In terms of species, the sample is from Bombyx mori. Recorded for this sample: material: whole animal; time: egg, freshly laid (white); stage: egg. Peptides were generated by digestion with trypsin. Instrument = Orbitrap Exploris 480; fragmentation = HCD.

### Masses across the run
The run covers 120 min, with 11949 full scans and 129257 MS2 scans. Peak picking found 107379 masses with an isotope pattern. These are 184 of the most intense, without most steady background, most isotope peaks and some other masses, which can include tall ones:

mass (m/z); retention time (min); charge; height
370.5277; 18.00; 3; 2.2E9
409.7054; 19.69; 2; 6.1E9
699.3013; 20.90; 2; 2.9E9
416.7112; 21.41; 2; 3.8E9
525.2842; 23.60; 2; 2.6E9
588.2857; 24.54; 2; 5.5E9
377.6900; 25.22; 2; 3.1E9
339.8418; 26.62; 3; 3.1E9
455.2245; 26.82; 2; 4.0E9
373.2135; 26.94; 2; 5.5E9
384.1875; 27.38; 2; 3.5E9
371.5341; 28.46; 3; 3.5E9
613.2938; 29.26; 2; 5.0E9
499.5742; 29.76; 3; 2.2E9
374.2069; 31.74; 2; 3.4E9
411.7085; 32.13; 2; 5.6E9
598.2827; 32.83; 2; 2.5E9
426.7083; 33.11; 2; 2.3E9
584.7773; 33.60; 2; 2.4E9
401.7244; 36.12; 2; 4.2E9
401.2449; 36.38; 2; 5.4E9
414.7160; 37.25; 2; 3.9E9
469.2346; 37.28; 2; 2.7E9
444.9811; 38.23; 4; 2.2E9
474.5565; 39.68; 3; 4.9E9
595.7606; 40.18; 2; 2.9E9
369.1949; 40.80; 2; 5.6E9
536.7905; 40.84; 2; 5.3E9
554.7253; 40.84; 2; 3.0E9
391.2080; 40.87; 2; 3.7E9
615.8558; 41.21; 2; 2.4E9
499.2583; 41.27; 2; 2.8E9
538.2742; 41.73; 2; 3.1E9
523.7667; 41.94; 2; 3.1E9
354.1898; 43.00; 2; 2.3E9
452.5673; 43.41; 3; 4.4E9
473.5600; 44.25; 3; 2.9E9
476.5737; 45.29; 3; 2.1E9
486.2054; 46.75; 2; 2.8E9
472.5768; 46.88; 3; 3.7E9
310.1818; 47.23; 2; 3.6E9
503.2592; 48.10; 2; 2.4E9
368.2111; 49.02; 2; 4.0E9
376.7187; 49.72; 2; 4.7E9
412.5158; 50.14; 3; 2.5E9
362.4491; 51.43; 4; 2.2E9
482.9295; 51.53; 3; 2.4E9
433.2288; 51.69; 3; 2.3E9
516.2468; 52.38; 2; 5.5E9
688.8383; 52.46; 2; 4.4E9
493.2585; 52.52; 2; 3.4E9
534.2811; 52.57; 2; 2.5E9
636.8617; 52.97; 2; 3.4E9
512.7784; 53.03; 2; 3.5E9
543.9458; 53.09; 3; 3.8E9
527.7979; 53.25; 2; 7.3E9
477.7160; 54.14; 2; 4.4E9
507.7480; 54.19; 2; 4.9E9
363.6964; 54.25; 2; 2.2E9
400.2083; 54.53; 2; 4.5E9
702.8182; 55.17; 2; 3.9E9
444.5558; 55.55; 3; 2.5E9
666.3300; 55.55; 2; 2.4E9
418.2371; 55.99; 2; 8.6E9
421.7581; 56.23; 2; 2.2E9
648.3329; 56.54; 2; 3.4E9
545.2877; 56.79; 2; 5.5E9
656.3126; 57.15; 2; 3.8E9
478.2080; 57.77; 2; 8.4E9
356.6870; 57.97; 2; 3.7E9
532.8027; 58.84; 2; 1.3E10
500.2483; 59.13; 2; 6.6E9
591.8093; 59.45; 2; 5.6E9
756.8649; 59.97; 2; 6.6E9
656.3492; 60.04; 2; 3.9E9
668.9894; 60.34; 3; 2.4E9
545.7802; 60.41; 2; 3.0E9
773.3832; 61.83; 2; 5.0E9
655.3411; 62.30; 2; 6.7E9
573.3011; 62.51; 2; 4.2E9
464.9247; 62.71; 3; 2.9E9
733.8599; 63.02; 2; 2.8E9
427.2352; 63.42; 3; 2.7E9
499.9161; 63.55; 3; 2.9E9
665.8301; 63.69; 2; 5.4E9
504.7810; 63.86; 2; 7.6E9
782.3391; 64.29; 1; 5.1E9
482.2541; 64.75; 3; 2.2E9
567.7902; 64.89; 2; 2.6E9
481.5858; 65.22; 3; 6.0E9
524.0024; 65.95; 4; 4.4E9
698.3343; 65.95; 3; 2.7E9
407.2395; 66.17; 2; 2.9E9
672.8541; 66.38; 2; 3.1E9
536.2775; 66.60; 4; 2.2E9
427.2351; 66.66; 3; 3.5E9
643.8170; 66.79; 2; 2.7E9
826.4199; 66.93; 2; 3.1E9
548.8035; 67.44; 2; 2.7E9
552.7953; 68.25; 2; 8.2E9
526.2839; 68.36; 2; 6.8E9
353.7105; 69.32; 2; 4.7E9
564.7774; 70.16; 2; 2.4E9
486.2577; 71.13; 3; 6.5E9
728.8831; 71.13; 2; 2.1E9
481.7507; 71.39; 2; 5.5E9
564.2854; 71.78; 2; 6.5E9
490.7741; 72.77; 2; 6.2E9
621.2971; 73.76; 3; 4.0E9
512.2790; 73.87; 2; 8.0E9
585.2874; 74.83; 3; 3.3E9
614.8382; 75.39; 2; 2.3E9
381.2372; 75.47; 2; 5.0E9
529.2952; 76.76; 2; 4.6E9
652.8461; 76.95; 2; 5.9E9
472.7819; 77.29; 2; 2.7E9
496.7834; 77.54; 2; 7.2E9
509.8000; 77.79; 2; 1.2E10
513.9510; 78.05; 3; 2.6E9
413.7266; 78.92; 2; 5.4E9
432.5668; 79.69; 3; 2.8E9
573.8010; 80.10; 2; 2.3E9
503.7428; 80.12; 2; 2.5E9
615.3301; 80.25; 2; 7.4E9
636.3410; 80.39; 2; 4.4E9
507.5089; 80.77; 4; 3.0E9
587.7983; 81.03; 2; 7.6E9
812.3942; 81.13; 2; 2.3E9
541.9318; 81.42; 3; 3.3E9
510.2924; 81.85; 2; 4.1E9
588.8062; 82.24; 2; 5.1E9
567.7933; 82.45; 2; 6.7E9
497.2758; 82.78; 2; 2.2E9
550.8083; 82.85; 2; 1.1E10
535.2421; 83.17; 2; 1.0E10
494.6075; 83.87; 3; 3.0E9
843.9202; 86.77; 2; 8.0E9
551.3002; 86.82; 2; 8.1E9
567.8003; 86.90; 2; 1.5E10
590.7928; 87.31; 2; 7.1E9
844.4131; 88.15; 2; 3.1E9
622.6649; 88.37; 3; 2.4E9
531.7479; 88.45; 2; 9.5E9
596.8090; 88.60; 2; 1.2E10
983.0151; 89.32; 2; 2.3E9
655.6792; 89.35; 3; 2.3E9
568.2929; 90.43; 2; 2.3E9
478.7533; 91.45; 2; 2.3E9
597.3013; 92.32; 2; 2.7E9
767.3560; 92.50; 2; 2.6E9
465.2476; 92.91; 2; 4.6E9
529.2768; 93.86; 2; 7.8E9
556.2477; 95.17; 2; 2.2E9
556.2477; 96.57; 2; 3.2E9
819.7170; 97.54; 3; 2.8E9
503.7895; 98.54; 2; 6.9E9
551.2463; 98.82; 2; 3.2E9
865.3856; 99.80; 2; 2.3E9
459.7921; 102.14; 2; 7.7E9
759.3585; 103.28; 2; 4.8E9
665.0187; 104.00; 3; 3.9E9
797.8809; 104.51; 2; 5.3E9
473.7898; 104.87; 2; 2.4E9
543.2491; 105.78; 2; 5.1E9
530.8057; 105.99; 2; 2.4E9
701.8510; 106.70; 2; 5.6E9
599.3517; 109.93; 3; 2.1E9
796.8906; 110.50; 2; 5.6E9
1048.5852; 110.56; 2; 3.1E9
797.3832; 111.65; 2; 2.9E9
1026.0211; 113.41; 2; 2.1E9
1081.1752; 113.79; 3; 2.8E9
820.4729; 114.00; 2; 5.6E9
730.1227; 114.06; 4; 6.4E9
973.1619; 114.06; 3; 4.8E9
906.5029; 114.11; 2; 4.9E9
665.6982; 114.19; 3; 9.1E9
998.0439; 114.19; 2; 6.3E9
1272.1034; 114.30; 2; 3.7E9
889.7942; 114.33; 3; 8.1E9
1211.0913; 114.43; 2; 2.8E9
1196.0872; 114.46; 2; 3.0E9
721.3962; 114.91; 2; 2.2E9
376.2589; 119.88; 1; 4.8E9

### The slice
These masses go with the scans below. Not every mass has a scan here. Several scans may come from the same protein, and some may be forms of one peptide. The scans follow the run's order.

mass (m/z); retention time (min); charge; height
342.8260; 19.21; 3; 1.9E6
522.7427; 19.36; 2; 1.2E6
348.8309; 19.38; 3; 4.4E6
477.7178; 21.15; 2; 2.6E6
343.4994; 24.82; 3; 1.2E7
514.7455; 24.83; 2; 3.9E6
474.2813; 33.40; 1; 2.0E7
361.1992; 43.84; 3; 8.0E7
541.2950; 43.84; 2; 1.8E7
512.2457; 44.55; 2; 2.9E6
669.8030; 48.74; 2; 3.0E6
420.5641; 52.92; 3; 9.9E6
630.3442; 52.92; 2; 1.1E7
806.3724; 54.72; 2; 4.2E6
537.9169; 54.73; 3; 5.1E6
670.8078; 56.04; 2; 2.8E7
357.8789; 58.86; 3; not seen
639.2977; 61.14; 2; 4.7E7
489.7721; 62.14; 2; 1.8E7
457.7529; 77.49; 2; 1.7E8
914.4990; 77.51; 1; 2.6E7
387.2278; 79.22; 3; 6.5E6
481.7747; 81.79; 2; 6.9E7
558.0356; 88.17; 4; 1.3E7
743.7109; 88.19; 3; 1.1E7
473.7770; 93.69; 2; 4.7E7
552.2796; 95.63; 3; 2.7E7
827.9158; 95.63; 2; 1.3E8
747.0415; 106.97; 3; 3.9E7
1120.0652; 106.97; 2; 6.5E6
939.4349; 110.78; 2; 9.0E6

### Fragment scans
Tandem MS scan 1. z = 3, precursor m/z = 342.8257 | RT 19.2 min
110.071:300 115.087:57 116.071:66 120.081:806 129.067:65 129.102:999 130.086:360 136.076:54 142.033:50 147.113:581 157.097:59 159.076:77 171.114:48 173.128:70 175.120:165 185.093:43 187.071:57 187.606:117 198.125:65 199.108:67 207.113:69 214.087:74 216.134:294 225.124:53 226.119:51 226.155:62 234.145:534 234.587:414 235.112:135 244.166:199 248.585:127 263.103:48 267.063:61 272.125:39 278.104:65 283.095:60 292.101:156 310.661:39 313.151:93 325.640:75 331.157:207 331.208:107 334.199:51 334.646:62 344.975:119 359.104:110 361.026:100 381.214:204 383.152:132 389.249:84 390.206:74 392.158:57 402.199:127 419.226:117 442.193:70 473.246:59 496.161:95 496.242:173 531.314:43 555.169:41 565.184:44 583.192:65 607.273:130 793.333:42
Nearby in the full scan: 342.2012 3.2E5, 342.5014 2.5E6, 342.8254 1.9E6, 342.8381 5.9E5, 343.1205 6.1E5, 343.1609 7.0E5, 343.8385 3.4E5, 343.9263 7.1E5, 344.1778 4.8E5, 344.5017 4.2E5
Ranked matches:
- M[+15.9949]ND[-18.0106]HSISPK: 0.85
Protein: Transferrin (692564, O97158)
Ion assignments: 147.113 = y1+, 244.166 = y2+, 531.314 = y5+, 359.104 = b3+, 496.161 = b4+, 248.585 = b4++, 583.192 = b5+, 292.101 = b5++, 392.158 = b7++, 129.102 = y1-H2O+, 130.086 = y1-NH3+, 226.155 = y2-H2O+, 157.097 = y3-H2O++, 565.184 = b5-H2O+, 283.095 = b5-H2O++, 383.152 = b7-H2O++, 110.071 = imm H

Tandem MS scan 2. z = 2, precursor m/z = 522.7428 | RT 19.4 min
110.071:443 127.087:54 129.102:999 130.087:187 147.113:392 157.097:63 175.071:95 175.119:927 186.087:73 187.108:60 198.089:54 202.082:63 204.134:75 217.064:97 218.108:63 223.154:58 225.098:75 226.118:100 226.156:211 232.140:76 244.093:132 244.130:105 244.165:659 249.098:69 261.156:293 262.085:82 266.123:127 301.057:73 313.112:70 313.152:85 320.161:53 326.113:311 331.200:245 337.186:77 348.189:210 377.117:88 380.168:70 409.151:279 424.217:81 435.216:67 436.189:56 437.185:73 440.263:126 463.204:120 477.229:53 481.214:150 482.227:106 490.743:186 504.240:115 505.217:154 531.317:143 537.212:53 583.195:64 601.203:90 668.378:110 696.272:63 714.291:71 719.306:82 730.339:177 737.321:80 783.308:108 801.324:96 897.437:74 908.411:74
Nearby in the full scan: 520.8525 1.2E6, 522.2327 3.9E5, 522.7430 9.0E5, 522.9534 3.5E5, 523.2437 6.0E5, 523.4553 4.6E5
Compared with scan 1, this peptide measures about 18.02 Da heavier. Shared peaks include scan 1's y1+, y2+ and y5+. Shifted by that mass: that scan's b3+ to 377.117, b5+ to 601.203.
Ranked matches:
- M[+15.9949]NDHSISPK: 0.99
Protein: Transferrin (692564, O97158)
Ion assignments: 147.113 = y1+, 244.165 = y2+, 331.200 = y3+, 531.317 = y5+, 668.378 = y6+, 897.437 = y8+, 262.085 = b2+, 377.117 = b3+, 601.203 = b5+, 714.291 = b6+, 801.324 = b7+, 129.102 = y1-H2O+, 130.087 = y1-NH3+, 226.156 = y2-H2O+, 198.089 = b2-CH4SO+, 537.212 = b5-CH4SO+, 583.195 = b5-H2O+, 696.272 = b6-H2O+, 737.321 = b7-CH4SO+, 783.308 = b7-H2O+, 490.743 = precursor-CH4SO++, 110.071 = imm H

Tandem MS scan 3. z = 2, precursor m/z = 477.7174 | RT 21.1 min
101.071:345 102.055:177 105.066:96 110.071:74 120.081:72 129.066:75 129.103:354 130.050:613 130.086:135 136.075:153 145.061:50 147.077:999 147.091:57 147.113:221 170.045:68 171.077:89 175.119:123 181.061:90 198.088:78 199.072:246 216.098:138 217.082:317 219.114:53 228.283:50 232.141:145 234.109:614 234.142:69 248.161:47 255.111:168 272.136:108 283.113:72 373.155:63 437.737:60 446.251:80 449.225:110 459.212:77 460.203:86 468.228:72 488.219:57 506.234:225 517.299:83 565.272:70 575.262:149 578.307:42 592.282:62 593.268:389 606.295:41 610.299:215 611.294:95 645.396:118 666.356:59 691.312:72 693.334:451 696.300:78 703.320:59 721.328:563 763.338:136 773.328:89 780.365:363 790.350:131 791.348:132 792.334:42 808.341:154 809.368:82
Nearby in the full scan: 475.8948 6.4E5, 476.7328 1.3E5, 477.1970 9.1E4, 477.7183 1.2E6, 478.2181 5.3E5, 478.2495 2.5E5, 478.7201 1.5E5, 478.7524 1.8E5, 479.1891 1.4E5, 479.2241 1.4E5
Ranked matches: no reliable match

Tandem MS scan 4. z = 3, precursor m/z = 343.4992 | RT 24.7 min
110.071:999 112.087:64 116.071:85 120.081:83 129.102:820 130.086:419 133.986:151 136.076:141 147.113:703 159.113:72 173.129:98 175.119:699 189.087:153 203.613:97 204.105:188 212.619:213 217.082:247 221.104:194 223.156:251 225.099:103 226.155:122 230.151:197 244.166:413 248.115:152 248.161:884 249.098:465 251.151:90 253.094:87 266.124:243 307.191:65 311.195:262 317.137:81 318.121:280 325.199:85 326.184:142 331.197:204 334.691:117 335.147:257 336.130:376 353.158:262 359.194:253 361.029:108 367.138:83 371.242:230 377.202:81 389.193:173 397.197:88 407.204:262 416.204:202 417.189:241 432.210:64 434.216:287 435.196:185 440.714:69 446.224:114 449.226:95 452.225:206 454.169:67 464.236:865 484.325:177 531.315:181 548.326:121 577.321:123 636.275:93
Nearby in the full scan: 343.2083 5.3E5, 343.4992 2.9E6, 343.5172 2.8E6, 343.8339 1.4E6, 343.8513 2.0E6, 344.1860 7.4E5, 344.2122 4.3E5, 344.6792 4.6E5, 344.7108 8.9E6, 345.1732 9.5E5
Relative to scan 2, the neutral mass is about 16.00 Da lighter. Shared peaks include scan 2's y1+, y2+, y3+ and y5+.
Ranked matches:
- MNDHSISPK: 0.99
Protein: Transferrin (692564, O97158)
Ion assignments: 147.113 = y1+, 244.166 = y2+, 331.197 = y3+, 531.315 = y5+, 334.691 = y6++, 449.226 = y8++, 129.102 = y1-H2O+, 130.086 = y1-NH3+, 226.155 = y2-H2O+, 440.714 = y8-NH3++, 367.138 = internal NDH, 454.169 = internal NDHS, 110.071 = imm H

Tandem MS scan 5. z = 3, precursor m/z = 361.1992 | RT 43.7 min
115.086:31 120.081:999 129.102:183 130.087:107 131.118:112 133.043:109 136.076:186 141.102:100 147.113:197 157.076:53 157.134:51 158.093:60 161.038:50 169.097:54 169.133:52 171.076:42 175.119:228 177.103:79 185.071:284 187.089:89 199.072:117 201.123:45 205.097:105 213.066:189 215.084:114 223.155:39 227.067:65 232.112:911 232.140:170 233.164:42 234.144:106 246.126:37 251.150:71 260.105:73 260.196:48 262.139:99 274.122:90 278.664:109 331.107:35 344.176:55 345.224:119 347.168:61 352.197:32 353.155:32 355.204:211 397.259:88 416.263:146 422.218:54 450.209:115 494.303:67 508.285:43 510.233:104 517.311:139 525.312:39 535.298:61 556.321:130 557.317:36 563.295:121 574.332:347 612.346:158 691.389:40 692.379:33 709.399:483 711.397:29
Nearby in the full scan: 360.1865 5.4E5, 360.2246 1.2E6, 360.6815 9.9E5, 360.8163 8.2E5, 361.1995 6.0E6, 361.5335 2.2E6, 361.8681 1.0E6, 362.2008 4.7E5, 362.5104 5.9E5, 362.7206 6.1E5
Ranked matches:
- IC[+57.0215]VPSQHLK: 0.99
Protein: Transferrin (692564, O97158)
Ion assignments: 147.113 = y1+, 260.196 = y2+, 397.259 = y3+, 525.312 = y4+, 612.346 = y5+, 709.399 = y6+, 355.204 = y6++, 274.122 = b2+, 129.102 = y1-H2O+, 130.087 = y1-NH3+, 508.285 = y4-NH3+, 691.389 = y6-H2O+, 692.379 = y6-NH3+, 246.126 = a2+, 133.043 = imm C(cam)

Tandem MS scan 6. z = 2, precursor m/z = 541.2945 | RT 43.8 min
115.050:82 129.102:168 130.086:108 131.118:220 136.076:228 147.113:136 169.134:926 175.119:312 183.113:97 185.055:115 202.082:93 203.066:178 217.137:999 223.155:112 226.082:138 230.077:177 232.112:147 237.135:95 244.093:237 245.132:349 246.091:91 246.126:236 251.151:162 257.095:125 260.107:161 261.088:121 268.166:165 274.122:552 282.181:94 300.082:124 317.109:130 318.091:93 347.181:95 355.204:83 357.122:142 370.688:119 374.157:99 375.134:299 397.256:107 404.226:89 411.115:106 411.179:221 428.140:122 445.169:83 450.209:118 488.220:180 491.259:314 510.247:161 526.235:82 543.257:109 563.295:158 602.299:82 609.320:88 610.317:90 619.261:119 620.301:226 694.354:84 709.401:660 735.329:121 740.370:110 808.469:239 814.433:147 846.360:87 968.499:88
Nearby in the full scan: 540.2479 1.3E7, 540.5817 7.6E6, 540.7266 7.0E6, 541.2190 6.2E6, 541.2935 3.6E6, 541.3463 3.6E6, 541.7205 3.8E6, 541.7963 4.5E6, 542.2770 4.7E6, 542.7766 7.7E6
The same neutral mass as scan 5, in a different charge state and at about the same time. Recurring here: scan 5's b2+, y1+, y3+, y6+ and y6++.
Ranked matches:
- IC[+57.0215]VPSQHLK: 0.99
Protein: Transferrin (692564, O97158)
Ion assignments: 147.113 = y1+, 397.256 = y3+, 709.401 = y6+, 355.204 = y6++, 808.469 = y7+, 968.499 = y8+, 274.122 = b2+, 129.102 = y1-H2O+, 130.086 = y1-NH3+, 246.126 = a2+
Probable second peptide in the scan: SWHVVM[+15.9949]QDESTQR (3+, m/z 540.25): 175.119 = y1+, 404.226 = y3+, 411.179 = b3+, 491.259 = y4+, 510.247 = b4+, 609.320 = b5+, 620.301 = y5+, 735.329 = y6+

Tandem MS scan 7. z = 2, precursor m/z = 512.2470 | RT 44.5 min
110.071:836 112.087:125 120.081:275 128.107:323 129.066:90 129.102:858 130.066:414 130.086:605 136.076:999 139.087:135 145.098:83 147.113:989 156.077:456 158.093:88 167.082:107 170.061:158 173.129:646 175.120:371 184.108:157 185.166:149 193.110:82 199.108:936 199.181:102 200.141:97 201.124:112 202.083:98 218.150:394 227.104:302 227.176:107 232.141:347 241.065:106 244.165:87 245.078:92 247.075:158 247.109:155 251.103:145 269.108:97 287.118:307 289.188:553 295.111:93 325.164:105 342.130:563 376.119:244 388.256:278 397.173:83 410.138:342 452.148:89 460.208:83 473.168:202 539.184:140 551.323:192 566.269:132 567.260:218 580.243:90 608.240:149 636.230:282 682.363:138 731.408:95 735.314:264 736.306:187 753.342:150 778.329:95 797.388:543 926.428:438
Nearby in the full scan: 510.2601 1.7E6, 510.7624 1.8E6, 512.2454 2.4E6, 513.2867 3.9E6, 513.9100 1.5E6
Ranked matches:
- PEDMYVAAK: 0.99
Protein: Transferrin (692564, O97158)
Ion assignments: 147.113 = y1+, 218.150 = y2+, 289.188 = y3+, 388.256 = y4+, 551.323 = y5+, 682.363 = y6+, 797.388 = y7+, 926.428 = y8+, 227.104 = b2+, 342.130 = b3+, 473.168 = b4+, 636.230 = b5+, 735.314 = b6+, 129.102 = y1-H2O+, 130.086 = y1-NH3+, 200.141 = y2-H2O+, 201.124 = y2-NH3+, 199.108 = a2+, 608.240 = a5+, 245.078 = internal ED, 247.075 = internal DM, 295.111 = internal MY, 376.119 = internal EDM, 410.138 = internal DMY, 539.184 = internal EDMY, 136.076 = imm Y

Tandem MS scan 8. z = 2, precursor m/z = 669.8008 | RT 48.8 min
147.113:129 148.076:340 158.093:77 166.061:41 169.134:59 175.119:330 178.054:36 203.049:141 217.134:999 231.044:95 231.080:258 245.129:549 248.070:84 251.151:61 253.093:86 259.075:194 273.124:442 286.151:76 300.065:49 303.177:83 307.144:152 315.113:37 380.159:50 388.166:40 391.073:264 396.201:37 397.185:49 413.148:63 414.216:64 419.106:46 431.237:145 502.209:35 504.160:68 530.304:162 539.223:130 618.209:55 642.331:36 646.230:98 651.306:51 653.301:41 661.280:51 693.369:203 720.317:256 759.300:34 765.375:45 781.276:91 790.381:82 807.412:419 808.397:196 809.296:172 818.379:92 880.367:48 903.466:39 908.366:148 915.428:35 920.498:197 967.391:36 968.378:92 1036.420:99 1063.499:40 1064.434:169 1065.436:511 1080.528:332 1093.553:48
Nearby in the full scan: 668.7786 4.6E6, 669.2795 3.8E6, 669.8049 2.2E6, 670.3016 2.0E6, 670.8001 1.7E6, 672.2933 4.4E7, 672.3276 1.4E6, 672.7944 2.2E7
Ranked matches:
- M[+15.9949]E[-18.0106]C[+57.0215]LNYVQQR: 0.90
Protein: Transferrin (692564, O97158)
Ion assignments: 175.119 = y1+, 303.177 = y2+, 431.237 = y3+, 530.304 = y4+, 693.369 = y5+, 807.412 = y6+, 920.498 = y7+, 1080.528 = y8+, 259.075 = b2+, 419.106 = b3+, 646.230 = b5+, 809.296 = b6+, 908.366 = b7+, 1036.420 = b8+, 158.093 = y1-NH3+, 286.151 = y2-NH3+, 790.381 = y6-NH3+, 903.466 = y7-NH3+, 1063.499 = y8-NH3+, 231.080 = a2+, 880.367 = a7+, 388.166 = internal C[+57.0215]LN

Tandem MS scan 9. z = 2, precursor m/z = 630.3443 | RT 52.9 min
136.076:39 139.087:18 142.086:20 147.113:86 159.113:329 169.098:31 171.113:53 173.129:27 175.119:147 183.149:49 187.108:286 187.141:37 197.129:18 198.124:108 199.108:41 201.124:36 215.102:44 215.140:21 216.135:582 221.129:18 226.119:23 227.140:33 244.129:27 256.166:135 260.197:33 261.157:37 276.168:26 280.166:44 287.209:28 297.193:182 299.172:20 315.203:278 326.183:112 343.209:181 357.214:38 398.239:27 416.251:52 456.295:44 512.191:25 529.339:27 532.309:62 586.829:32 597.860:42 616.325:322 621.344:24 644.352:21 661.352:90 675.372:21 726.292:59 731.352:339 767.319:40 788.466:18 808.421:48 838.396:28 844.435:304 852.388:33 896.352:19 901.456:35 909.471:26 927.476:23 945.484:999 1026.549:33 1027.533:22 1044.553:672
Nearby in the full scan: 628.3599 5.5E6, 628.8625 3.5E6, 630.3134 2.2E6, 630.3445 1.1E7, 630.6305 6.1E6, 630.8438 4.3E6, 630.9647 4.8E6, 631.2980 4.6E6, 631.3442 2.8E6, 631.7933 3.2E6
Ranked matches:
- SKVTLDC[+57.0215]IPAR: 0.99
Protein: Transferrin (692564, O97158)
Ion assignments: 175.119 = y1+, 343.209 = y3+, 456.295 = y4+, 616.325 = y5+, 731.352 = y6+, 844.435 = y7+, 945.484 = y8+, 1044.553 = y9+, 586.829 = y10++, 216.135 = b2+, 315.203 = b3+, 416.251 = b4+, 529.339 = b5+, 326.183 = y3-NH3+, 927.476 = y8-H2O+, 1026.549 = y9-H2O+, 1027.533 = y9-NH3+, 198.124 = b2-H2O+, 199.108 = b2-NH3+, 297.193 = b3-H2O+, 398.239 = b4-H2O+, 256.166 = b5-H2O++, 287.209 = a3+, 621.344 = precursor-H2O++, 169.098 = internal PA, 173.129 = internal VT-CO, 197.129 = internal TL-H2O, 201.124 = internal VT, 215.140 = internal TL

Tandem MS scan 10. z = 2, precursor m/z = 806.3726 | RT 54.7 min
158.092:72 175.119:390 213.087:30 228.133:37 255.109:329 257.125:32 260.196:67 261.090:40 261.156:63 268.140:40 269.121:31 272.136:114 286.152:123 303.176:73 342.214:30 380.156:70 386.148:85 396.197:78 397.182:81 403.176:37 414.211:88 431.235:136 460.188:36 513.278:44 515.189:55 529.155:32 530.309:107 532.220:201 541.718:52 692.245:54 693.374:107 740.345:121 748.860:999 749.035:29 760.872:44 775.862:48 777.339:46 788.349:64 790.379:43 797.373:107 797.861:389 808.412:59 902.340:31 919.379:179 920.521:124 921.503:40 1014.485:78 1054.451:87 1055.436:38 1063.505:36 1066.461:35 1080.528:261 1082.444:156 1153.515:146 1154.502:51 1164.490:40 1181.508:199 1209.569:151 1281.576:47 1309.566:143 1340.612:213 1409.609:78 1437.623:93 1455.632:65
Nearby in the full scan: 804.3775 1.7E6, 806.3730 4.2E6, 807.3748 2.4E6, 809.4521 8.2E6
Compared with scan 8, the neutral mass is about 273.14 Da heavier. Recurring here: scan 8's y1+, y2+, y3+, y4+, y5+ and y8+. Moved by the same mass: that scan's b2+ to 532.220 (b4+ here), b3+ to 692.245 (b5+ here), b5+ to 919.379 (b7+ here), b6+ to 1082.444 (b8+ here), b7+ to 1181.508 (b9+ here).
Ranked matches:
- DRMEC[+57.0215]LNYVQQR: 0.99
Protein: Transferrin (692564, O97158)
Ion assignments: 175.119 = y1+, 303.176 = y2+, 431.235 = y3+, 530.309 = y4+, 693.374 = y5+, 1080.528 = y8+, 1209.569 = y9+, 1340.612 = y10+, 748.860 = y11++, 272.136 = b2+, 403.176 = b3+, 532.220 = b4+, 692.245 = b5+, 919.379 = b7+, 460.188 = b7++, 1082.444 = b8+, 541.718 = b8++, 1181.508 = b9+, 1309.566 = b10+, 1437.623 = b11+, 158.092 = y1-NH3+, 286.152 = y2-NH3+, 414.211 = y3-NH3+, 513.278 = y4-NH3+, 790.379 = y6-NH3+, 1063.505 = y8-NH3+, 740.345 = y11-NH3++, 255.109 = b2-NH3+, 386.148 = b3-NH3+, 515.189 = b4-NH3+, 902.340 = b7-NH3+, 1164.490 = b9-NH3+, 1054.451 = a8+, 1153.515 = a9+, 1281.576 = a10+, 797.373 = precursor-H2O++, 797.861 = precursor-NH3++, 228.133 = internal LN, 257.125 = internal QQ, 261.090 = internal ME

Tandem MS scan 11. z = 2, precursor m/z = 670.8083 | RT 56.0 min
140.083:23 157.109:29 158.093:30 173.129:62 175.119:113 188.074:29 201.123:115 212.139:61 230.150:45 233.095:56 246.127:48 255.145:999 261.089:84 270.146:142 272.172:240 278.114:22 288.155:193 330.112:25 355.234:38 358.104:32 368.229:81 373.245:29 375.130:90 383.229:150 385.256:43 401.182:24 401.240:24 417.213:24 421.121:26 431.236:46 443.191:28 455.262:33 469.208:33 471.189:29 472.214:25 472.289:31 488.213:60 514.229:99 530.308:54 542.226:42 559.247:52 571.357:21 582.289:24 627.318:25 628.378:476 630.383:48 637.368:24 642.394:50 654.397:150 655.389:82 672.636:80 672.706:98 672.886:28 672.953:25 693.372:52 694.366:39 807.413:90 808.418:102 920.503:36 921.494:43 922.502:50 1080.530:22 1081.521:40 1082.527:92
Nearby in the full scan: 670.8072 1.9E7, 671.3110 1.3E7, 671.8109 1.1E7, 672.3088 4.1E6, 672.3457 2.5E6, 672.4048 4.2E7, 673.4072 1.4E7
Against scan 10, the neutral mass is about 271.13 Da lighter. Shared peaks include that scan's y1+, y3+, y4+, y5+ and y8+. Shifted by that mass: scan 10's b4+ to 261.089 (b2+ here), b5+ to 421.121 (b3+ here).
Ranked matches:
- MEC[+57.0215]LNYVQQR: 0.90
Protein: Transferrin (692564, O97158)
Ion assignments: 175.119 = y1+, 431.236 = y3+, 530.308 = y4+, 693.372 = y5+, 807.413 = y6+, 920.503 = y7+, 1080.530 = y8+, 261.089 = b2+, 421.121 = b3+, 157.109 = y1-H2O+, 158.093 = y1-NH3+, 233.095 = a2+

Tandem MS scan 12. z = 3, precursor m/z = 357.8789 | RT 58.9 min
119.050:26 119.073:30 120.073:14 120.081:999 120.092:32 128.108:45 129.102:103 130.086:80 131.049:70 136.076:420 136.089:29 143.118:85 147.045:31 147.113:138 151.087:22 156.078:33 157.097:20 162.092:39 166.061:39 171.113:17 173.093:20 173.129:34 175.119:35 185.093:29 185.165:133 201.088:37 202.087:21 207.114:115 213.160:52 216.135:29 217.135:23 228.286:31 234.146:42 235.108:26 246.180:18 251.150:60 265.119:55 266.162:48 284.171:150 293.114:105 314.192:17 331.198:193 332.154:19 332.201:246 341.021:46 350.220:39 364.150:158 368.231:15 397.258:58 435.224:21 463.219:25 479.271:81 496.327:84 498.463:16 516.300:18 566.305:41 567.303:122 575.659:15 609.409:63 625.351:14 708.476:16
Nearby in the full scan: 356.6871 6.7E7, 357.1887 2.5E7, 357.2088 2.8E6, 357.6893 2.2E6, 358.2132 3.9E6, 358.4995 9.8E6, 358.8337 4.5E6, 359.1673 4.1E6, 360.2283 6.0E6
Ranked matches:
- YEAVIVIHK: 0.99
Protein: Transferrin (692564, O97158)
Ion assignments: 147.113 = y1+, 284.171 = y2+, 397.258 = y3+, 496.327 = y4+, 609.409 = y5+, 708.476 = y6+, 293.114 = b2+, 364.150 = b3+, 463.219 = b4+, 129.102 = y1-H2O+, 130.086 = y1-NH3+, 266.162 = y2-H2O+, 265.119 = a2+, 435.224 = a4+, 350.220 = internal VIH, 136.076 = imm Y

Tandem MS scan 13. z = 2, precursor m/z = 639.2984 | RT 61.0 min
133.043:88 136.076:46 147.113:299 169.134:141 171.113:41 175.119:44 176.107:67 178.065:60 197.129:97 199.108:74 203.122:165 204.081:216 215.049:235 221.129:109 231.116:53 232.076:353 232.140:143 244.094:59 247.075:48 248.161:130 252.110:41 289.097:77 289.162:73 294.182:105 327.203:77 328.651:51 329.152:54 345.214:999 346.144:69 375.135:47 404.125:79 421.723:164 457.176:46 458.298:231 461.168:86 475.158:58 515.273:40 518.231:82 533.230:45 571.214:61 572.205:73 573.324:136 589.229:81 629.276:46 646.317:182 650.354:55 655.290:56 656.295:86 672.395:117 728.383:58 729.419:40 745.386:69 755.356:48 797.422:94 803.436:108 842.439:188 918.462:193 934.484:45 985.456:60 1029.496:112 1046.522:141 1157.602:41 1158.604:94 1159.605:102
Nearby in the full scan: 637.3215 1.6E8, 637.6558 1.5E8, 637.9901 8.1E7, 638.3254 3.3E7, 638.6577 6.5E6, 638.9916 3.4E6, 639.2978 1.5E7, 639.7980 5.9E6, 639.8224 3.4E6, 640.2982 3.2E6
Ranked matches:
- AC[+57.0215]QDMVDIPTK: 0.99
Protein: Transferrin (692564, O97158)
Ion assignments: 147.113 = y1+, 248.161 = y2+, 345.214 = y3+, 458.298 = y4+, 573.324 = y5+, 672.395 = y6+, 803.436 = y7+, 918.462 = y8+, 1046.522 = y9+, 232.076 = b2+, 475.158 = b4+, 327.203 = y3-H2O+, 1029.496 = y9-NH3+, 204.081 = a2+, 171.113 = internal PT-CO, 199.108 = internal PT, 203.122 = internal MV-CO, 231.116 = internal MV, 244.094 = internal QD, 247.075 = internal DM, 289.097 = internal C[+57.0215]Q, 346.144 = internal DMV, 375.135 = internal QDM, 404.125 = internal C[+57.0215]QD, 461.168 = internal DMVD, 133.043 = imm C(cam)

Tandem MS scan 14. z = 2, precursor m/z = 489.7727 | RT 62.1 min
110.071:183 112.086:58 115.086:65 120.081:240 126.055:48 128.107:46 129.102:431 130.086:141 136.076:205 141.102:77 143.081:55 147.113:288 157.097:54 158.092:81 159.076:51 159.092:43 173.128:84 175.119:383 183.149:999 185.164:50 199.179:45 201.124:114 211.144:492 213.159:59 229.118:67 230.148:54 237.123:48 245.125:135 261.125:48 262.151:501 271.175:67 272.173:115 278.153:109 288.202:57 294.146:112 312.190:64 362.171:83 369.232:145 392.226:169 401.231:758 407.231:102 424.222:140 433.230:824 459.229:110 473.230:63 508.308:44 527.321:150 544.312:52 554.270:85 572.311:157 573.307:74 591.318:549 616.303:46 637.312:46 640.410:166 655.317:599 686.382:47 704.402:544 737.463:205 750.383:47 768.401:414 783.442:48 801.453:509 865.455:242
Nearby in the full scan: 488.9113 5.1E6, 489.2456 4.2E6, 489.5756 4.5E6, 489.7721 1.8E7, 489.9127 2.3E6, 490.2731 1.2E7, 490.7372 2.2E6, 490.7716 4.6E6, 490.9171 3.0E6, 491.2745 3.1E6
Ranked matches:
- IPLTM[+15.9949]LM[+15.9949]K: 0.99
Protein: Transferrin (692564, O97158)
Ion assignments: 147.113 = y1+, 294.146 = y2+, 407.231 = y3+, 554.270 = y4+, 655.317 = y5+, 768.401 = y6+, 865.455 = y7+, 433.230 = y7++, 211.144 = b2+, 572.311 = b5+, 129.102 = y1-H2O+, 130.086 = y1-NH3+, 230.148 = y2-CH4SO+, 591.318 = y5-CH4SO+, 637.312 = y5-H2O+, 704.402 = y6-CH4SO+, 750.383 = y6-H2O+, 801.453 = y7-CH4SO+, 401.231 = y7-CH4SO++, 424.222 = y7-H2O++, 183.149 = a2+, 312.190 = internal PLT, 459.229 = internal PLTM[+15.9949]

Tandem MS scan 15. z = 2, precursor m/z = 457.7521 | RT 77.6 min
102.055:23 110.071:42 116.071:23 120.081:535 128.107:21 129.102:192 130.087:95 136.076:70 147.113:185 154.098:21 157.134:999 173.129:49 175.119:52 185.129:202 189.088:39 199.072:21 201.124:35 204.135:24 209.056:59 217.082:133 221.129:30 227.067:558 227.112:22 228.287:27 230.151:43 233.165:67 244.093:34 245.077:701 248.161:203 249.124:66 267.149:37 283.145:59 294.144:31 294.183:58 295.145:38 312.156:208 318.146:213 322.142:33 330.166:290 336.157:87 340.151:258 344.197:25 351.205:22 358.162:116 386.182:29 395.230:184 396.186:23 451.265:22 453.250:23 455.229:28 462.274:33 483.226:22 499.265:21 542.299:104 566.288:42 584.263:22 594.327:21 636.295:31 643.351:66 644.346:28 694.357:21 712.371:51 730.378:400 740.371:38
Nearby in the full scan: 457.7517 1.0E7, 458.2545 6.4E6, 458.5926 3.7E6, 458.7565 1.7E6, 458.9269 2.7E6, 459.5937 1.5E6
Ranked matches:
- ALSTFFTK: 0.99
Protein: Transferrin (692564, O97158)
Ion assignments: 147.113 = y1+, 248.161 = y2+, 395.230 = y3+, 542.299 = y4+, 643.351 = y5+, 730.378 = y6+, 185.129 = b2+, 129.102 = y1-H2O+, 130.087 = y1-NH3+, 230.151 = y2-H2O+, 712.371 = y6-H2O+, 157.134 = a2+, 173.129 = internal LS-CO, 189.088 = internal ST, 201.124 = internal LS, 267.149 = internal FF-CO, 295.145 = internal FF, 318.146 = internal STF-H2O, 336.157 = internal STF, 483.226 = internal STFF, 120.081 = imm F
Probable second peptide in the scan: FTHILAPATAFGK (3+, m/z 458.59): 204.135 = y2+, 249.124 = b2+, 351.205 = y3+, 386.182 = b3+, 499.265 = b4+, 594.327 = y6+

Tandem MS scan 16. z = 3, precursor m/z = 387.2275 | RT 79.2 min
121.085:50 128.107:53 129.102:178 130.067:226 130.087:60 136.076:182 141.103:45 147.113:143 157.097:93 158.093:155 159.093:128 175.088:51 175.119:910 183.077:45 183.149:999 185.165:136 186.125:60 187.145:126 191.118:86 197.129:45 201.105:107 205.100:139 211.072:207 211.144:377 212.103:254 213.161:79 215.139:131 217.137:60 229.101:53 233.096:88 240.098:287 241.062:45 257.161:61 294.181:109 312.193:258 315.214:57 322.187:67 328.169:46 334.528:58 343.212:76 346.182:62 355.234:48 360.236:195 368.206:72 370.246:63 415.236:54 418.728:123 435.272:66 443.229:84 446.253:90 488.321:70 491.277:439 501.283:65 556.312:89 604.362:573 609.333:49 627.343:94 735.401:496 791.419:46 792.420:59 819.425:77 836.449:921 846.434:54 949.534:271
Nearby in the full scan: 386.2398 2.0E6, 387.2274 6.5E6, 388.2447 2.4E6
Relative to scan 14, this peptide measures about 181.13 Da heavier. Shared peaks include scan 14's b2+. Shifted by that mass: scan 14's y4+ to 735.401 (y5+ here), y5+ to 836.449 (y6+ here), y6+ to 949.534 (y7+ here).
Ranked matches:
- IPLTMLMK[+57.0215]R: 0.75
Protein: Transferrin (692564, O97158), if the peptide is right
Ion assignments: 175.119 = y1+, 360.236 = y2+, 491.277 = y3+, 604.362 = y4+, 735.401 = y5+, 368.206 = y5++, 836.449 = y6+, 418.728 = y6++, 949.534 = y7+, 211.144 = b2+, 556.312 = b5+, 158.093 = y1-NH3+, 343.212 = y2-NH3+, 819.425 = y6-NH3+, 183.149 = a2+, 187.145 = internal LT-CO, 197.129 = internal LT-H2O, 205.100 = internal TM-CO, 215.139 = internal LT, 233.096 = internal TM, 294.181 = internal PLT-H2O, 312.193 = internal PLT, 328.169 = internal LTM-H2O, 346.182 = internal LTM, 443.229 = internal PLTM

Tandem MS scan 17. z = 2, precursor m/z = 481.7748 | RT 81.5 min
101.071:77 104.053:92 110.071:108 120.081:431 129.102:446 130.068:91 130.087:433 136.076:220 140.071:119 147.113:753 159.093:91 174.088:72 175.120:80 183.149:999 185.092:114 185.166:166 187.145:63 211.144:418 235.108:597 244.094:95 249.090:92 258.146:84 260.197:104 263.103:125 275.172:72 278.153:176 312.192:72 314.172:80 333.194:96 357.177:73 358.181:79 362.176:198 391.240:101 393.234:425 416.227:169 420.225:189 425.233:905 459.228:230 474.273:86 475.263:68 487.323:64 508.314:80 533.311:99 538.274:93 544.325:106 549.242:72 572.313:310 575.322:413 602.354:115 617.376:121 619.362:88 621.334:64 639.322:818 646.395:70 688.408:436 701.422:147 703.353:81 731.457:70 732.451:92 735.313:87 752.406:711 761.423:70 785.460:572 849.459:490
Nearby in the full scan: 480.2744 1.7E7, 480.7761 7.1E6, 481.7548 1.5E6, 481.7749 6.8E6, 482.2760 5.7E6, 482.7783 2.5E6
Compared with scan 14, the neutral mass is about 16.00 Da lighter. The peaks in common include that scan's b2+, b5+ and y1+. Moved by the same mass: that scan's y2+ to 278.153, y3+ to 391.240, y4+ to 538.274, y5+ to 639.322, y6+ to 752.406.
Ranked matches:
- IPLTM[+15.9949]LMK: 0.99
Protein: Transferrin (692564, O97158)
Ion assignments: 147.113 = y1+, 278.153 = y2+, 391.240 = y3+, 538.274 = y4+, 639.322 = y5+, 752.406 = y6+, 849.459 = y7+, 425.233 = y7++, 211.144 = b2+, 572.313 = b5+, 129.102 = y1-H2O+, 130.087 = y1-NH3+, 474.273 = y4-CH4SO+, 575.322 = y5-CH4SO+, 688.408 = y6-CH4SO+, 785.460 = y7-CH4SO+, 393.234 = y7-CH4SO++, 416.227 = y7-H2O++, 508.314 = b5-CH4SO+, 183.149 = a2+, 249.090 = internal TM[+15.9949], 312.192 = internal PLT, 362.176 = internal LTM[+15.9949], 459.228 = internal PLTM[+15.9949], 703.353 = internal PLTM[+15.9949]LM, 104.053 = imm M

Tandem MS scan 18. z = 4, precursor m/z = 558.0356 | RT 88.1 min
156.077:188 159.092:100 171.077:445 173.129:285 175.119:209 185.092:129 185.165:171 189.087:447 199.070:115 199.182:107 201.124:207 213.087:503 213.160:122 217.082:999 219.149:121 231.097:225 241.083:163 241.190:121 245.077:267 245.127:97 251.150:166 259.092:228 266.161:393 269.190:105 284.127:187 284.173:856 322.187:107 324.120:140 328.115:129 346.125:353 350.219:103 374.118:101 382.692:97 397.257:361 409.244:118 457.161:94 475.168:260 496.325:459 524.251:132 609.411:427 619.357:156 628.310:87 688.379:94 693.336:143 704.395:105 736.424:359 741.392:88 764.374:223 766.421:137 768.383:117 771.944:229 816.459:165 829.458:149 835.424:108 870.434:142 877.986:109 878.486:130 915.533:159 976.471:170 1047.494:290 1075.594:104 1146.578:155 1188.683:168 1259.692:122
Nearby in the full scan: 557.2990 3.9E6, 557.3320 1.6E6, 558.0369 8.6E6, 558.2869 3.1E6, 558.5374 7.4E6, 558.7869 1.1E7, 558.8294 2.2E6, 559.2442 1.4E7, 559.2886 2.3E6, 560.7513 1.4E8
Relative to scan 12, this peptide measures about 1157.50 Da heavier. Shared peaks include scan 12's y2+, y3+, y4+ and y5+.
Ranked matches:
- TDEEPDAPFRYEAVIVIHK: 0.99
Protein: Transferrin (692564, O97158)
Ion assignments: 284.173 = y2+, 397.257 = y3+, 496.325 = y4+, 609.411 = y5+, 736.424 = y12++, 771.944 = y13++, 829.458 = y14++, 877.986 = y15++, 217.082 = b2+, 346.125 = b3+, 475.168 = b4+, 266.161 = y2-H2O+, 199.070 = b2-H2O+, 328.115 = b3-H2O+, 457.161 = b4-H2O+, 189.087 = a2+, 284.127 = internal PDA, 350.219 = internal VIH, 374.118 = internal DEE, 693.336 = internal PFRYE, 764.374 = internal PFRYEA, 878.486 = y15++ isotope

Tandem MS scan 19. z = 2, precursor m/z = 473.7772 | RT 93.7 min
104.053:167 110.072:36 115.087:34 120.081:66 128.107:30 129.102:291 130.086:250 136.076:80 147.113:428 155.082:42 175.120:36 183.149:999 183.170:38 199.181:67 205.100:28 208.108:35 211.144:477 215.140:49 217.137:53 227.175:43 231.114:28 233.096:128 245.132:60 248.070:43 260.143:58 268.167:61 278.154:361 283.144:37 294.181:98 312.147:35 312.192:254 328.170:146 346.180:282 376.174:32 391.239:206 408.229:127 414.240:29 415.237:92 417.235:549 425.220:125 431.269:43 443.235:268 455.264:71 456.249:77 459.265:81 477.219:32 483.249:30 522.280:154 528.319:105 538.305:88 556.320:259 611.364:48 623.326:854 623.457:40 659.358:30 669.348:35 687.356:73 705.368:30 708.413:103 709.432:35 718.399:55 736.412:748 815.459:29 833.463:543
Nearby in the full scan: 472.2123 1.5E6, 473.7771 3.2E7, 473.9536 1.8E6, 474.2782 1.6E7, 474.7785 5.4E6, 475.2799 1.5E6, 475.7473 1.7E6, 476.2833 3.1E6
Against scan 17, this peptide measures about 16.00 Da lighter. The peaks in common include that scan's b2+, y1+, y2+ and y3+. Shifted by that mass: scan 17's b5+ to 556.320, y4+ to 522.280, y5+ to 623.326, y6+ to 736.412, y7+ to 833.463.
Ranked matches:
- IPLTMLMK: 0.99
Protein: Transferrin (692564, O97158)
Ion assignments: 147.113 = y1+, 278.154 = y2+, 391.239 = y3+, 522.280 = y4+, 623.326 = y5+, 736.412 = y6+, 833.463 = y7+, 417.235 = y7++, 211.144 = b2+, 556.320 = b5+, 129.102 = y1-H2O+, 130.086 = y1-NH3+, 260.143 = y2-H2O+, 718.399 = y6-H2O+, 815.459 = y7-H2O+, 408.229 = y7-H2O++, 538.305 = b5-H2O+, 183.149 = a2+, 528.319 = a5+, 205.100 = internal TM-CO, 215.140 = internal LT, 217.137 = internal ML-CO, 233.096 = internal TM, 245.132 = internal ML, 294.181 = internal PLT-H2O, 312.192 = internal PLT, 328.170 = internal LTM-H2O, 346.180 = internal LTM, 376.174 = internal MLM, 443.235 = internal PLTM, 459.265 = internal LTML, 477.219 = internal TMLM, 687.356 = internal PLTMLM, 104.053 = imm M

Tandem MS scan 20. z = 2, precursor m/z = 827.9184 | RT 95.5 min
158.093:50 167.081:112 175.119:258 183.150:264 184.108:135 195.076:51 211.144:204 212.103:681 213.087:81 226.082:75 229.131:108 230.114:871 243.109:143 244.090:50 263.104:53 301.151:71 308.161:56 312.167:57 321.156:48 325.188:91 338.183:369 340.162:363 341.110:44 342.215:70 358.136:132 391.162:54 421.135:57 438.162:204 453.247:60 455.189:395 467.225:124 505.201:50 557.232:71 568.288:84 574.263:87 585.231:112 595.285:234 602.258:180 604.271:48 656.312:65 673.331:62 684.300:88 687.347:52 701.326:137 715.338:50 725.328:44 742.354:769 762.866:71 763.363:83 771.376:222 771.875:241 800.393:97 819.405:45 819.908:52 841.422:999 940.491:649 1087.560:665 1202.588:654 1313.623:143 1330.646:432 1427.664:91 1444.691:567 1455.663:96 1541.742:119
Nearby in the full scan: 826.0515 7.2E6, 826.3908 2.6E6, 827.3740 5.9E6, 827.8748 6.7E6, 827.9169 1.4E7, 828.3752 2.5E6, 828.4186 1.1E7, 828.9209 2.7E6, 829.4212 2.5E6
Ranked matches:
- IPNQDFVVFQEYR: 0.99
Protein: Transferrin (692564, O97158)
Ion assignments: 175.119 = y1+, 338.183 = y2+, 467.225 = y3+, 595.285 = y4+, 742.354 = y5+, 841.422 = y6+, 940.491 = y7+, 1087.560 = y8+, 1202.588 = y9+, 1330.646 = y10+, 1444.691 = y11+, 1541.742 = y12+, 771.376 = y12++, 211.144 = b2+, 325.188 = b3+, 453.247 = b4+, 715.338 = b6+, 158.093 = y1-NH3+, 321.156 = y2-NH3+, 725.328 = y5-NH3+, 1313.623 = y10-NH3+, 1427.664 = y11-NH3+, 762.866 = y12-NH3++, 308.161 = b3-NH3+, 183.150 = a2+, 687.347 = a6+, 819.405 = precursor-NH3++, 184.108 = internal PN-CO, 212.103 = internal PN, 243.109 = internal NQ, 263.104 = internal DF, 340.162 = internal PNQ, 358.136 = internal NQD, 391.162 = internal QDF, 455.189 = internal PNQD, 602.258 = internal PNQDF, 701.326 = internal PNQDFV, 763.363 = y12-NH3++ isotope, 771.875 = y12++ isotope, 819.908 = precursor-NH3++ isotope

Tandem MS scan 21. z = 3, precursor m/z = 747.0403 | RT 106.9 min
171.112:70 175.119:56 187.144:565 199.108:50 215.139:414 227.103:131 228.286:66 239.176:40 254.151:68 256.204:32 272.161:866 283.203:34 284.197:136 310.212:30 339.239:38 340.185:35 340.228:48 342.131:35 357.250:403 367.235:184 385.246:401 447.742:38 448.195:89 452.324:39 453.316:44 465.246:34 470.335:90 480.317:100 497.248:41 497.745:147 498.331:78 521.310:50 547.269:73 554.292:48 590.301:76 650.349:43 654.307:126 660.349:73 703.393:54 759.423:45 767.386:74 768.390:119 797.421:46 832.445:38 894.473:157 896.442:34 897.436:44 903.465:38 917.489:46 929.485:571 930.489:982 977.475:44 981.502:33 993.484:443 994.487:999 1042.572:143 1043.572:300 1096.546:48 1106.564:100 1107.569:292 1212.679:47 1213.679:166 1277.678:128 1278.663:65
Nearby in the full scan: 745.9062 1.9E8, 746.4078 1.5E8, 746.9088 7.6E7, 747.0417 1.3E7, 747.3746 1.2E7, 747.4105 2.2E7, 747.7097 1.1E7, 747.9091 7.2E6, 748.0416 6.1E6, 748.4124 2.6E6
Ranked matches:
- YFHVIVTGPEDSPFEGGLFK: 0.90
Protein: Ubiquitin conjugating enzyme E2 (732928, Q1HQ36)
Ion assignments: 521.310 = y5+, 650.349 = y6+, 797.421 = y7+, 894.473 = y8+, 447.742 = y8++, 981.502 = y9+, 1096.546 = y10+, 448.195 = b3+, 547.269 = b4+, 660.349 = b5+, 759.423 = b6+, 917.489 = b8+
Probable second peptide in the scan: TLGILPEIGFQM[+15.9949]R (2+, m/z 745.91): 175.119 = y1+, 215.139 = b2+, 272.161 = b3+, 385.246 = b4+, 498.331 = b5+, 654.307 = y5+, 767.386 = y6+, 993.484 = y8+, 1106.564 = y9+

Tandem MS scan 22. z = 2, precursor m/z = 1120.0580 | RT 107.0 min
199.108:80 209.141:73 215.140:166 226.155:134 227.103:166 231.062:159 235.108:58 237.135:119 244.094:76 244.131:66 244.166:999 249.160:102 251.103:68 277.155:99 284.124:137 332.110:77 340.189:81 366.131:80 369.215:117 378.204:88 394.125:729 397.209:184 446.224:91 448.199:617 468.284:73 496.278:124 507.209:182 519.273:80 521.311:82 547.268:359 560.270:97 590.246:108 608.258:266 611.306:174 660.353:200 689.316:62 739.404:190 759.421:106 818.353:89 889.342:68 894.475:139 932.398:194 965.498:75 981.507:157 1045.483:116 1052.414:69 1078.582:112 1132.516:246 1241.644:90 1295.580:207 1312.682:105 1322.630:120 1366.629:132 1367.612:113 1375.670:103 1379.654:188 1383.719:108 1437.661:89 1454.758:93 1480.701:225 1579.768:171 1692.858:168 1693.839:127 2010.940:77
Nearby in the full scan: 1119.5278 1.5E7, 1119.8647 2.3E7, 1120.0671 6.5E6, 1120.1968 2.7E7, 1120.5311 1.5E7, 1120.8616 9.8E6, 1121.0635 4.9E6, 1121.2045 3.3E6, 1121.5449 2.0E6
Same neutral mass as scan 21, at another charge and at about the same time. Recurring here: scan 21's b3+, b4+, b5+, b6+, y5+, y8+ and y9+.
Ranked matches:
- YFHVIVTGPEDSPFEGGLFK: 0.90
Protein: Ubiquitin conjugating enzyme E2 (732928, Q1HQ36)
Ion assignments: 521.311 = y5+, 894.475 = y8+, 981.507 = y9+, 1322.630 = y12+, 1379.654 = y13+, 1480.701 = y14+, 1579.768 = y15+, 1692.858 = y16+, 448.199 = b3+, 547.268 = b4+, 660.353 = b5+, 759.421 = b6+, 277.155 = y2-NH3+, 519.273 = a4+, 244.094 = internal EGG, 284.124 = internal GPE, 332.110 = internal EDS
Probable second peptide in the scan: DDYLTPEGLVDKPELYAAAYSLNEENSDPK (3+, m/z 1119.53): 231.062 = b2+, 244.166 = y2+, 394.125 = b3+, 446.224 = y4+, 507.209 = b4+, 560.270 = y5+, 608.258 = b5+, 689.316 = y6+, 818.353 = y7+, 932.398 = y8+, 1045.483 = y9+, 1132.516 = y10+, 1295.580 = y11+, 1437.661 = y13+, 2010.940 = y18+

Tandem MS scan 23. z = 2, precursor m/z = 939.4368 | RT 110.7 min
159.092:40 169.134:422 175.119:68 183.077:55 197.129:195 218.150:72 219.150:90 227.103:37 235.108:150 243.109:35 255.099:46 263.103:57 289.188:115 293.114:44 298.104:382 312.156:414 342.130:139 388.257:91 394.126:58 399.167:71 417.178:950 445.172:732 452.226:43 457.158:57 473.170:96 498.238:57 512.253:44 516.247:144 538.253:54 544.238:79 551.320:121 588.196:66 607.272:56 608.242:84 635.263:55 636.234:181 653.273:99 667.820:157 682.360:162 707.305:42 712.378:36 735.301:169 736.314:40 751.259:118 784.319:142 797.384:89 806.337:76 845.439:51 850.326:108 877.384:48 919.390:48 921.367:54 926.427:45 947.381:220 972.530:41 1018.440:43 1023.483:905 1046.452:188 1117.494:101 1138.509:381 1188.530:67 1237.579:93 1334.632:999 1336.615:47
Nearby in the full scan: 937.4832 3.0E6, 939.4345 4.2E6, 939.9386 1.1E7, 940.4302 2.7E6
Against scan 7, the neutral mass is about 854.38 Da heavier. The peaks in common include that scan's y2+, y3+, y4+, y5+, y6+, y7+ and y8+.
Ranked matches:
- [-17.0265]-QADFVPVDPEDMYVAAK: 0.99
Protein: Transferrin (692564, O97158)
Ion assignments: 218.150 = y2+, 289.188 = y3+, 388.257 = y4+, 551.320 = y5+, 682.360 = y6+, 797.384 = y7+, 926.427 = y8+, 1023.483 = y9+, 1138.509 = y10+, 1237.579 = y11+, 1334.632 = y12+, 667.820 = y12++, 183.077 = b2+, 298.104 = b3+, 445.172 = b4+, 544.238 = b5+, 417.178 = a4+, 516.247 = a5+, 169.134 = internal VP-CO, 197.129 = internal VP, 227.103 = internal PE, 235.108 = internal DF-CO, 263.103 = internal DF, 312.156 = internal PVD, 342.130 = internal DPE, 457.158 = internal DPED, 473.170 = internal PEDM, 538.253 = internal PVDPE, 636.234 = internal PEDMY, 735.301 = internal PEDMYV

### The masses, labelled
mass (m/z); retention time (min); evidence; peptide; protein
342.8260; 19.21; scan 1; M[+15.9949]ND[-18.0106]HSISPK; Transferrin (O97158)
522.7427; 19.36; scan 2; M[+15.9949]NDHSISPK; Transferrin (O97158)
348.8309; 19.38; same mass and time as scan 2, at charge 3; M[+15.9949]NDHSISPK; Transferrin (O97158)
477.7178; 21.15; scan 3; unlabelled; -
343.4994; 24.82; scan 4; MNDHSISPK; Transferrin (O97158)
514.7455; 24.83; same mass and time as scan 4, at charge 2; MNDHSISPK; Transferrin (O97158)
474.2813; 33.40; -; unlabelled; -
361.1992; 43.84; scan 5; IC[+57.0215]VPSQHLK; Transferrin (O97158)
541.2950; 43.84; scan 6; IC[+57.0215]VPSQHLK; Transferrin (O97158)
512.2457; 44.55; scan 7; PEDMYVAAK; Transferrin (O97158)
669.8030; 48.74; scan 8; M[+15.9949]E[-18.0106]C[+57.0215]LNYVQQR; Transferrin (O97158)
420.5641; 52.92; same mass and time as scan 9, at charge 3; SKVTLDC[+57.0215]IPAR; Transferrin (O97158)
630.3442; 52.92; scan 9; SKVTLDC[+57.0215]IPAR; Transferrin (O97158)
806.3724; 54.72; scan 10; DRMEC[+57.0215]LNYVQQR; Transferrin (O97158)
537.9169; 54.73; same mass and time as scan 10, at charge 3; DRMEC[+57.0215]LNYVQQR; Transferrin (O97158)
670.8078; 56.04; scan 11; MEC[+57.0215]LNYVQQR; Transferrin (O97158)
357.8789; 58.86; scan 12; YEAVIVIHK; Transferrin (O97158)
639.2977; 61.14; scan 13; AC[+57.0215]QDMVDIPTK; Transferrin (O97158)
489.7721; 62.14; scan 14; IPLTM[+15.9949]LM[+15.9949]K; Transferrin (O97158)
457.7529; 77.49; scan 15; ALSTFFTK; Transferrin (O97158)
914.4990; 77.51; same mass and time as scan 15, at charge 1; ALSTFFTK; Transferrin (O97158)
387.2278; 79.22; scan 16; IPLTMLMK[+57.0215]R (uncertain); Transferrin (O97158), if the peptide is right
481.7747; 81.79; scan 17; IPLTM[+15.9949]LMK; Transferrin (O97158)
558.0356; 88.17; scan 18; TDEEPDAPFRYEAVIVIHK; Transferrin (O97158)
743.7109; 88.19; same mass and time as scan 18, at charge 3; TDEEPDAPFRYEAVIVIHK; Transferrin (O97158)
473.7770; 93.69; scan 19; IPLTMLMK; Transferrin (O97158)
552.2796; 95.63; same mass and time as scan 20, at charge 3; IPNQDFVVFQEYR; Transferrin (O97158)
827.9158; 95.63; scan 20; IPNQDFVVFQEYR; Transferrin (O97158)
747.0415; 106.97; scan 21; YFHVIVTGPEDSPFEGGLFK; Ubiquitin conjugating enzyme E2 (Q1HQ36)
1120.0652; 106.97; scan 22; YFHVIVTGPEDSPFEGGLFK; Ubiquitin conjugating enzyme E2 (Q1HQ36)
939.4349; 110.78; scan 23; [-17.0265]-QADFVPVDPEDMYVAAK; Transferrin (O97158)

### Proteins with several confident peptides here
- Scans 1, 2, 4, 5, 6, 7, 8, 9, 10, 11, 12, 13, 14, 15, 17, 18, 19, 20 and 23: 13 peptides of Transferrin (692564, O97158). These scans cover residues 25-116, 144-151, 158-166 and 172-179 of its 681 residues. Scan 16 may belong here too.